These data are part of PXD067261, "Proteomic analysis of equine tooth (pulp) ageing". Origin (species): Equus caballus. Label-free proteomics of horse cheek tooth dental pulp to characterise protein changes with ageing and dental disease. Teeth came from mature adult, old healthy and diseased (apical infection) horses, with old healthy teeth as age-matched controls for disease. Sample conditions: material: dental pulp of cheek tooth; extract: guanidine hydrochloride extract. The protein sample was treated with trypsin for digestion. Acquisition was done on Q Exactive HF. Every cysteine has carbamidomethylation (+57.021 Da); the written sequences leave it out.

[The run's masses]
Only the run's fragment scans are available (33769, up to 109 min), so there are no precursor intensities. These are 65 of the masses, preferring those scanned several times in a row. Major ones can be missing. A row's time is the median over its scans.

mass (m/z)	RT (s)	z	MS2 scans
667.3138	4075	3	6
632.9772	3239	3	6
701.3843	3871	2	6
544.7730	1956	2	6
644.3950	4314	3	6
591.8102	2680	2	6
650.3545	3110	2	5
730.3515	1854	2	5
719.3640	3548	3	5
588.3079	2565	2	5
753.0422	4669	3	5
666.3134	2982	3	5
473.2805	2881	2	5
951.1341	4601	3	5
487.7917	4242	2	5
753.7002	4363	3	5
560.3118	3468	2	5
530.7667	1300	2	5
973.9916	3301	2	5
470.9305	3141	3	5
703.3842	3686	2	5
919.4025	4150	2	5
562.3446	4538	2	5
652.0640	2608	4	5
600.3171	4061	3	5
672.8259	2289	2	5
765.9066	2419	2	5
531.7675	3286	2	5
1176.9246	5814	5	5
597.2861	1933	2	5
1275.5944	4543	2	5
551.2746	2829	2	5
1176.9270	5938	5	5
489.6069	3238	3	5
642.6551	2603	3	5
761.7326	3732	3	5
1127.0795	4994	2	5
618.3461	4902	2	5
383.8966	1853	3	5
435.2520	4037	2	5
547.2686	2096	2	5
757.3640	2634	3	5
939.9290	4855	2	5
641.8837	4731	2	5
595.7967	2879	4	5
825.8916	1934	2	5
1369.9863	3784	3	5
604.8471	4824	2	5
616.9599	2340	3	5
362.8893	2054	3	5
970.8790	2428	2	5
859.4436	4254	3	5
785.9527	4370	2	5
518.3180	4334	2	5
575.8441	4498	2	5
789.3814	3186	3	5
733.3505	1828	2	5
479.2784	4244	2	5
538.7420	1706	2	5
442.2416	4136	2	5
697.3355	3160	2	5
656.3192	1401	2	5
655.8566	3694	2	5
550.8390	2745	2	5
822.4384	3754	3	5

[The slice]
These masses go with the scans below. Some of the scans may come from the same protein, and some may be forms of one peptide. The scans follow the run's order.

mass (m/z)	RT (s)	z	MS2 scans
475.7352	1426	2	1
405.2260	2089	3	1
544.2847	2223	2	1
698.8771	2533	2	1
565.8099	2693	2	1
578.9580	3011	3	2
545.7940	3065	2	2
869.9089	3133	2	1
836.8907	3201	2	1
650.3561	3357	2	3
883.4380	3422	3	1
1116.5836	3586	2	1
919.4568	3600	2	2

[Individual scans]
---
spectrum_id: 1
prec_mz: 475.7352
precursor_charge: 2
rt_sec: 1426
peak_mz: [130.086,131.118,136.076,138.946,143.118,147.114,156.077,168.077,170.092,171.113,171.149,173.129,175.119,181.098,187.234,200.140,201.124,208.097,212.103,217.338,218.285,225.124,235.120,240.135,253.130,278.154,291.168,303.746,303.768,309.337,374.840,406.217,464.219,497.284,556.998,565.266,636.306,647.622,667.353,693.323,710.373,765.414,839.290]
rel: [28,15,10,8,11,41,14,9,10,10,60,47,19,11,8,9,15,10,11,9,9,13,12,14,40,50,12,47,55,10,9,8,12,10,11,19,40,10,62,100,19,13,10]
Peptide call: GSLGATGEMK
Estimated probability: 0.99
From: AHNAK nucleoprotein (AHNAK, A0A3Q2HJF2)
Peak assignments: [(693.323, "y7"), (278.154, "y2"), (147.114, "y1"), (636.306, "y6"), (130.086, "y1-NH3"), (565.266, "y5"), (240.135, "b3-H2O"), (464.219, "y4")]

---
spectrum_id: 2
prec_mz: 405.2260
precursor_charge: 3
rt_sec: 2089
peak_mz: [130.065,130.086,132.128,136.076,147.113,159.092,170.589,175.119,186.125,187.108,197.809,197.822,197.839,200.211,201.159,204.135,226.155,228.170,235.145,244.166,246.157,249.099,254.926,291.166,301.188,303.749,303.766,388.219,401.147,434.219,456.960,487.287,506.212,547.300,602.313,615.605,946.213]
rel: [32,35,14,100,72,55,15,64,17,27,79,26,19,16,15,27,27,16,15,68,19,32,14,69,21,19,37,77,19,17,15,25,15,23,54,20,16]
Peptide call: VKVPGMDVSGPK
Estimated probability: 0.99
From: AHNAK nucleoprotein (AHNAK, A0A3Q2HJF2)
Peak assignments: [(388.219, "y4"), (147.113, "y1"), (244.166, "y2"), (602.313, "y6"), (130.086, "y1-NH3"), (204.135, "b4-NH3^2+"), (226.155, "y2-H2O"), (487.287, "y5"), (301.188, "y3"), (401.147, "int(PGMD)"), (228.170, "b2"), (235.145, "y5-H2O^2+")]

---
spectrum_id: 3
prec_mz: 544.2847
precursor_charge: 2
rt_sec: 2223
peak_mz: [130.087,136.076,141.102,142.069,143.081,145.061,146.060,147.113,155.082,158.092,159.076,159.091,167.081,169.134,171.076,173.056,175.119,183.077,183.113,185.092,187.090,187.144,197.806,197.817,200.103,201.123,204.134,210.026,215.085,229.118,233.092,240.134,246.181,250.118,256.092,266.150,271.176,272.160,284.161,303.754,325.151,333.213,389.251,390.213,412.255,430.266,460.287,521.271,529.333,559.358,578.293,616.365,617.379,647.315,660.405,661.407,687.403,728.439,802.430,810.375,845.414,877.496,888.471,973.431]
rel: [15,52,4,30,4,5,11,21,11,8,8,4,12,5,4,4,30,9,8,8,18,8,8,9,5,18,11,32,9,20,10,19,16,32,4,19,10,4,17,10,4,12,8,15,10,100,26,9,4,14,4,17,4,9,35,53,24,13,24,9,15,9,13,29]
Peptide call: GDLDASVPSVK
Estimated probability: 0.99
From: AHNAK nucleoprotein (AHNAK, A0A3Q2HJF2)
Peak assignments: [(430.266, "y4"), (802.430, "y8"), (687.403, "y7"), (147.113, "y1"), (266.150, "int(SVP-H2O)"), (616.365, "y6"), (284.161, "int(SVP)"), (246.181, "y2"), (130.087, "y1-NH3"), (333.213, "y3"), (412.255, "y4-H2O"), (145.061, "a2"), (173.056, "b2"), (529.333, "y5")]

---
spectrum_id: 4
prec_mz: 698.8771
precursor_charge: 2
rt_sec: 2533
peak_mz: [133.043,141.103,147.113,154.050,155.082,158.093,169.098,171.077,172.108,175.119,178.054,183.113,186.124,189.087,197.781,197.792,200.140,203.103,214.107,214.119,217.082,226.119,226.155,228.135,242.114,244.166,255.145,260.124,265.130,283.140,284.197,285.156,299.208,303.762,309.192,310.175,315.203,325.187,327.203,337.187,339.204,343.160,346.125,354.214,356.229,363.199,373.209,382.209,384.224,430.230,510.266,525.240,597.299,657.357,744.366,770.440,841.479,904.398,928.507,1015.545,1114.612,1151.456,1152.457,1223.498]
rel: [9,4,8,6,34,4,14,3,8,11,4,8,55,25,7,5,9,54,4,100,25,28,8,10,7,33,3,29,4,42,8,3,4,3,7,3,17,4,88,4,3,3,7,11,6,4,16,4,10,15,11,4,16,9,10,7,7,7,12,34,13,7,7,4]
Peptide call: GPQVSSALNLDAPK
Estimated probability: 0.99
From: AHNAK nucleoprotein (AHNAK, A0A3Q2HJF2)
Peak assignments: [(283.140, "b3"), (155.082, "b2"), (1015.545, "y10"), (244.166, "y2"), (315.203, "y3"), (430.230, "y4"), (1114.612, "y11"), (928.507, "y9"), (354.214, "a4"), (657.357, "y6"), (226.155, "y2-H2O"), (147.113, "y1"), (770.440, "y7"), (841.479, "y8"), (382.209, "b4"), (325.187, "int(PQV)"), (265.130, "b3-H2O"), (255.145, "a3"), (343.160, "int(NLD)")]

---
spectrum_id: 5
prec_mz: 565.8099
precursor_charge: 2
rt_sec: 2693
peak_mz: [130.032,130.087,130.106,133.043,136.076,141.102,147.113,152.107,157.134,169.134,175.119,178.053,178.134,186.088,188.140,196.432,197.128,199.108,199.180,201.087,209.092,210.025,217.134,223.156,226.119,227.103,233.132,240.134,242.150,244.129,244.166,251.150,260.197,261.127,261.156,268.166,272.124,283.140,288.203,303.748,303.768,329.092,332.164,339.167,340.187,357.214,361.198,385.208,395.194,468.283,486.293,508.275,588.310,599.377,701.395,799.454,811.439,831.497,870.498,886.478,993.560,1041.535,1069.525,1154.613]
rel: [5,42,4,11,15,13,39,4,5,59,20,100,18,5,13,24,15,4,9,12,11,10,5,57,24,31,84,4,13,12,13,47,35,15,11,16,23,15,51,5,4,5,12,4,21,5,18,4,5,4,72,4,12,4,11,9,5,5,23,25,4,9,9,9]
Peptide call: M[Oxidation]IAEALPELK
Estimated probability: 0.99
From: Malate dehydrogenase (MDH2, F6TYW4)
Peak assignments: [(233.132, "a2"), (486.293, "y4"), (130.087, "y1-NH3"), (147.113, "y1"), (260.197, "y2"), (272.124, "int(AEA)"), (870.498, "y8"), (340.187, "int(LPE)"), (268.166, "b3-CH4SO"), (261.127, "b2"), (197.128, "b2-CH4SO"), (332.164, "b3"), (799.454, "y7"), (599.377, "y5"), (385.208, "int(IAEA)"), (468.283, "y4-H2O")]

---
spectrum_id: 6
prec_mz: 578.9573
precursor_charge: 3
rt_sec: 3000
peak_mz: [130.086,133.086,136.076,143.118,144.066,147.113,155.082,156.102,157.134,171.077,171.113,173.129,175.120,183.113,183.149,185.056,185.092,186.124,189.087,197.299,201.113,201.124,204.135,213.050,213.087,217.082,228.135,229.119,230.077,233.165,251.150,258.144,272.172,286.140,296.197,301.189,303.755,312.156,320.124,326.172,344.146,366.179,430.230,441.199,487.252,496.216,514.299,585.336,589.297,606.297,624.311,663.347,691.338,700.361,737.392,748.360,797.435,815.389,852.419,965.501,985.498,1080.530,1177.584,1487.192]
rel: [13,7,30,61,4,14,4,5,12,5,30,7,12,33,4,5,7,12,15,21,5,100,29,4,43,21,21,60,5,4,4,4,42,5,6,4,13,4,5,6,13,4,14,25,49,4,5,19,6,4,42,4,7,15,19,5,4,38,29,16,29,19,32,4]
Peptide call: LDIDTPDIDIHGPEGK
Estimated probability: 0.99
From: AHNAK nucleoprotein (AHNAK, A0A3Q2HJF2)
Peak assignments: [(201.124, "a2"), (229.119, "b2"), (487.252, "y5"), (213.087, "int(PD)"), (624.311, "y6"), (1177.584, "y11"), (852.419, "y8"), (204.135, "y2"), (441.199, "int(PDID)"), (217.082, "int(DT)"), (1080.530, "y10"), (737.392, "y7"), (965.501, "y9"), (189.087, "int(DT-CO)"), (430.230, "y4"), (147.113, "y1"), (130.086, "y1-NH3"), (344.146, "int(DID)"), (186.124, "y2-H2O"), (185.092, "int(PD-CO)"), (691.338, "int(PDIDIH)"), (589.297, "y11^2+"), (326.172, "int(PDI)"), (251.150, "int(IH)"), (606.297, "y6-H2O"), (366.179, "int(DIH)"), (155.082, "int(GP)")]

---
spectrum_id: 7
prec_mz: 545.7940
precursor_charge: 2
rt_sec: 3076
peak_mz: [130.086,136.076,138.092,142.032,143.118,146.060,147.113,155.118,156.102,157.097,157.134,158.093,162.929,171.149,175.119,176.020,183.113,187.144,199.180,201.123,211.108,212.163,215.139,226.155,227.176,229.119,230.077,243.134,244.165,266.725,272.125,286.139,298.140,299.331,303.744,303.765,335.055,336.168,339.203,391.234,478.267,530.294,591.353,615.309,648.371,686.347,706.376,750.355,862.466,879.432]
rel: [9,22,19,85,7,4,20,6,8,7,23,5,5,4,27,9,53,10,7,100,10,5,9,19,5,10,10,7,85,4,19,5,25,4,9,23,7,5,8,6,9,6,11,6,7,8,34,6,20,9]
Peptide call: EVGVDISFPK
Estimated probability: 0.99
From: AHNAK nucleoprotein (AHNAK, A0A3Q2HJF2)
Peak assignments: [(201.123, "a2"), (244.165, "y2"), (706.376, "y6"), (147.113, "y1"), (862.466, "y8"), (226.155, "y2-H2O"), (272.125, "int(GVD)"), (591.353, "y5"), (229.119, "b2"), (211.108, "b2-H2O"), (130.086, "y1-NH3"), (478.267, "y4"), (391.234, "y3"), (286.139, "b3")]

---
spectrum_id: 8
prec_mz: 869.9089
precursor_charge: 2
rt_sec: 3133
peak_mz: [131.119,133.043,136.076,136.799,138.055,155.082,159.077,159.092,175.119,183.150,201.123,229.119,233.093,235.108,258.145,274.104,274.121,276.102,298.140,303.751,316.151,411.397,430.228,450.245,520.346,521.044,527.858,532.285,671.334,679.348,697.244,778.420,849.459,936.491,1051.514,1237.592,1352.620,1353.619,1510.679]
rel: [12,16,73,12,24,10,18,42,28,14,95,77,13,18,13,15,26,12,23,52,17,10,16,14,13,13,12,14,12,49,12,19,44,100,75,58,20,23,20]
Peptide call: VESADWDSAVQTGFAR
Estimated probability: 0.99
From: Heme-binding protein 2 (HEBP2, F6PYH6)
Peak assignments: [(936.491, "y9"), (201.123, "a2"), (229.119, "b2"), (1051.514, "y10"), (1237.592, "y11"), (679.348, "y6"), (849.459, "y8"), (159.092, "immonium W"), (175.119, "y1"), (298.140, "b3-H2O"), (1353.619, "y12 iso1"), (1352.620, "y12"), (1510.679, "y14"), (778.420, "y7"), (159.077, "int(SA)"), (316.151, "b3"), (274.104, "int(SAD)"), (450.245, "y4"), (258.145, "int(SAV)")]

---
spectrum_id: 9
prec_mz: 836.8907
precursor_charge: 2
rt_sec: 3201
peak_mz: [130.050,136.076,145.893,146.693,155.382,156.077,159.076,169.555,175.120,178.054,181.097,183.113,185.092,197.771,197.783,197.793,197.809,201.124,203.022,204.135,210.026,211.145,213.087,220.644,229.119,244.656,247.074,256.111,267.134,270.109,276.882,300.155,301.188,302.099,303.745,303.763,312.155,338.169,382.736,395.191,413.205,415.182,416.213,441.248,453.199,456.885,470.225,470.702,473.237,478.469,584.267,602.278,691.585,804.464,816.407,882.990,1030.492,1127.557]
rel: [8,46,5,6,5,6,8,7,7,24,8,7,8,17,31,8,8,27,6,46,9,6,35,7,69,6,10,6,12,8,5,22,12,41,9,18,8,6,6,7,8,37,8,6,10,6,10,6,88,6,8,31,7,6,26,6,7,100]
Peptide call: LDADMPDVTLEGPDGK
Estimated probability: 0.99
From: AHNAK nucleoprotein (AHNAK, A0A3Q2HJF2)
Peak assignments: [(1127.557, "y11"), (473.237, "y5"), (229.119, "b2"), (204.135, "y2"), (302.099, "int(DAD)"), (415.182, "b4"), (213.087, "int(PD)"), (602.278, "y6"), (201.124, "a2"), (816.407, "y8"), (300.155, "b3"), (247.074, "int(DM)"), (270.109, "int(GPD)"), (416.213, "y4"), (312.155, "int(PDV)"), (185.092, "int(PD-CO)"), (413.205, "int(PDVT)"), (584.267, "y6-H2O")]

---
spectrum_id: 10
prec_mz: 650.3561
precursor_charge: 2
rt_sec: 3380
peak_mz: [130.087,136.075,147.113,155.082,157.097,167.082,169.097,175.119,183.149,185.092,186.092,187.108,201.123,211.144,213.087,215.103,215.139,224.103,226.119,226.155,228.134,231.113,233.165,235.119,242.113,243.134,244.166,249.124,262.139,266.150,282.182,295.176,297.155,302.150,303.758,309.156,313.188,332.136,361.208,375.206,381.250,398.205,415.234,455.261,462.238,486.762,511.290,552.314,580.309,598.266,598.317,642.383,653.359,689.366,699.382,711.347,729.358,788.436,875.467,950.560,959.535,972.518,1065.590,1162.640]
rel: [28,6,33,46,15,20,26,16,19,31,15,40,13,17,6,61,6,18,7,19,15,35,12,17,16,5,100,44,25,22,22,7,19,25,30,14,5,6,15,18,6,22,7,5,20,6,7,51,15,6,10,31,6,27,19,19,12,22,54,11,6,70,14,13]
Peptide call: VDLPSVNLSMPK
Estimated probability: 0.99
From: AHNAK nucleoprotein (AHNAK, A0A3Q2HJF2)
Peak assignments: [(244.166, "y2"), (972.518, "y9"), (215.103, "b2"), (875.467, "y8"), (187.108, "a2"), (147.113, "y1"), (130.087, "y1-NH3"), (689.366, "y6"), (788.436, "y7"), (398.205, "int(PSVN)"), (462.238, "y4"), (226.155, "y2-H2O"), (375.206, "y3"), (598.317, "int(PSVNLS)"), (511.290, "int(PSVNL)"), (486.762, "y9^2+")]

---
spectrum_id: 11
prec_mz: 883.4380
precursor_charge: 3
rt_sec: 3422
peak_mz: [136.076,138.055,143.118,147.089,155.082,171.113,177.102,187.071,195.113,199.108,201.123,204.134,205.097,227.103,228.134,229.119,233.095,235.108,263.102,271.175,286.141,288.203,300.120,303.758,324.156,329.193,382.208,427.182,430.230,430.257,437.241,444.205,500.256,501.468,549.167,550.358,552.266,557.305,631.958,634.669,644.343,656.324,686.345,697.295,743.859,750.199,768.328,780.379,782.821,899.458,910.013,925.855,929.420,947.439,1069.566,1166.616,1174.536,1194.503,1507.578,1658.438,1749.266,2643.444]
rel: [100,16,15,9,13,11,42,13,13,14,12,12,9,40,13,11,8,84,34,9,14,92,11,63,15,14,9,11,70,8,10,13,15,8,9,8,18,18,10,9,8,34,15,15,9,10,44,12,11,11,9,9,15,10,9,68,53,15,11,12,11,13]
Peptide call: MEGEIHAPDVDISSPGINVEGPDIR picked at isotope +1
Estimated probability: 0.90
From: AHNAK nucleoprotein (AHNAK, A0A3Q2HJF2)
Peak assignments: [(288.203, "y2"), (1166.616, "y11"), (768.328, "b7"), (557.305, "y5"), (697.295, "b6"), (1194.503, "b11"), (686.345, "y6"), (286.141, "int(VEG)"), (899.458, "y8"), (427.182, "int(PDVD)"), (1069.566, "y10"), (271.175, "y2-NH3"), (382.208, "int(PGIN)"), (233.095, "a2")]

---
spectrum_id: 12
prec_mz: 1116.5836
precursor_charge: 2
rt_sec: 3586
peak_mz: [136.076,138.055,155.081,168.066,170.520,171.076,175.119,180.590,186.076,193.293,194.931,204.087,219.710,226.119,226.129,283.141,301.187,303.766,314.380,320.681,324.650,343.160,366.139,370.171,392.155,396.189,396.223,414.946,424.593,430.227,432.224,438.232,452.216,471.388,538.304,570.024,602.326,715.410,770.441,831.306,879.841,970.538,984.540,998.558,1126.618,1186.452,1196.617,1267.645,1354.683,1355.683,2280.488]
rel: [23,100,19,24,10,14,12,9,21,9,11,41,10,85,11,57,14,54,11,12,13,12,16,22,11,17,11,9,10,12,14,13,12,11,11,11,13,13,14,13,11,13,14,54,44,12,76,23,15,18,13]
Peptide call: GPQISGPQISAPDVDLNLEGPK
Estimated probability: 0.90
From: AHNAK nucleoprotein (AHNAK, A0A3Q2HJF2)
Peak assignments: [(1196.617, "y11"), (283.141, "b3"), (1267.645, "y12"), (370.171, "int(SGPQ)"), (155.081, "b2"), (1355.683, "y13 iso1"), (1354.683, "y13"), (301.187, "y3"), (770.441, "y7"), (984.540, "y9"), (430.227, "y4"), (343.160, "int(DLN)"), (396.223, "b4")]

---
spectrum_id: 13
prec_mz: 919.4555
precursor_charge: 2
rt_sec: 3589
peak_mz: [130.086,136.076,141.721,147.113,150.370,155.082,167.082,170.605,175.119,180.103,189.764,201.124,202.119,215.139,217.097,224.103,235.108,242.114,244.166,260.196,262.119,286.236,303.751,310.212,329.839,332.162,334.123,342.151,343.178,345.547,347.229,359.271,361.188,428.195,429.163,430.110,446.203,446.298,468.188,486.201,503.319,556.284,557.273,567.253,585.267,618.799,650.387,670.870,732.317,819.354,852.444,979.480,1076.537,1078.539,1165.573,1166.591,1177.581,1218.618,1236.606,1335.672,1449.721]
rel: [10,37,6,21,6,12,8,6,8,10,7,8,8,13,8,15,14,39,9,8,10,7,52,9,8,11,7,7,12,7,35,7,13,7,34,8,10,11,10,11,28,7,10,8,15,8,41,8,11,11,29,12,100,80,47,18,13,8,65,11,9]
Peptide call: GPSFNVASPESDFGVSLK
Estimated probability: 0.99
From: AHNAK nucleoprotein (AHNAK, A0A3Q2HJF2)
Peak assignments: [(1078.539, "y10"), (1236.606, "y12"), (1165.573, "y11"), (650.387, "y6"), (242.114, "b3"), (347.229, "y3"), (429.163, "int(PESD)"), (852.444, "y8"), (503.319, "y5"), (147.113, "y1"), (585.267, "b6-NH3"), (224.103, "b3-H2O"), (235.108, "int(SF)"), (361.188, "int(FNV)"), (155.082, "b2"), (446.298, "y4"), (1335.672, "y13"), (332.162, "int(PSF)"), (486.201, "b5-NH3"), (446.203, "int(PSFN)"), (262.119, "int(FN)"), (130.086, "y1-NH3"), (1449.721, "y14"), (260.196, "y2"), (201.124, "int(SL)"), (217.097, "int(SF-H2O)")]

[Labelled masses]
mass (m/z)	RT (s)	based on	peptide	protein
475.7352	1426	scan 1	GSLGATGEMK	AHNAK
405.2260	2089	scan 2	VKVPGMDVSGPK	AHNAK
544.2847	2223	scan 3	GDLDASVPSVK	AHNAK
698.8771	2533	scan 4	GPQVSSALNLDAPK	AHNAK
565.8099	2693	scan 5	M[Oxidation]IAEALPELK	MDH2
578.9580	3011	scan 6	LDIDTPDIDIHGPEGK	AHNAK
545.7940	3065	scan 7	EVGVDISFPK	AHNAK
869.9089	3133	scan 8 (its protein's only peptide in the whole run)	VESADWDSAVQTGFAR	HEBP2 (rests on one peptide)
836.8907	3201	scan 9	LDADMPDVTLEGPDGK	AHNAK
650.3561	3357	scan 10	VDLPSVNLSMPK	AHNAK
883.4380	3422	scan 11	MEGEIHAPDVDISSPGINVEGPDIR picked at isotope +1	AHNAK
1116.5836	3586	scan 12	GPQISGPQISAPDVDLNLEGPK	AHNAK
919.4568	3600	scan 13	GPSFNVASPESDFGVSLK	AHNAK

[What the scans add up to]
- Scans 1, 2, 3, 4, 6, 7, 9, 10, 11, 12 and 13: 11 peptides of AHNAK nucleoprotein (AHNAK, A0A3Q2HJF2). These scans cover residues 2347-2362, 4549-4564, 5104-5128, 5134-5145, 5274-5285, 5302-5312, 5438-5459, 5462-5471, 5540-5557, 5594-5607 and 5672-5681 of its 5885 residues.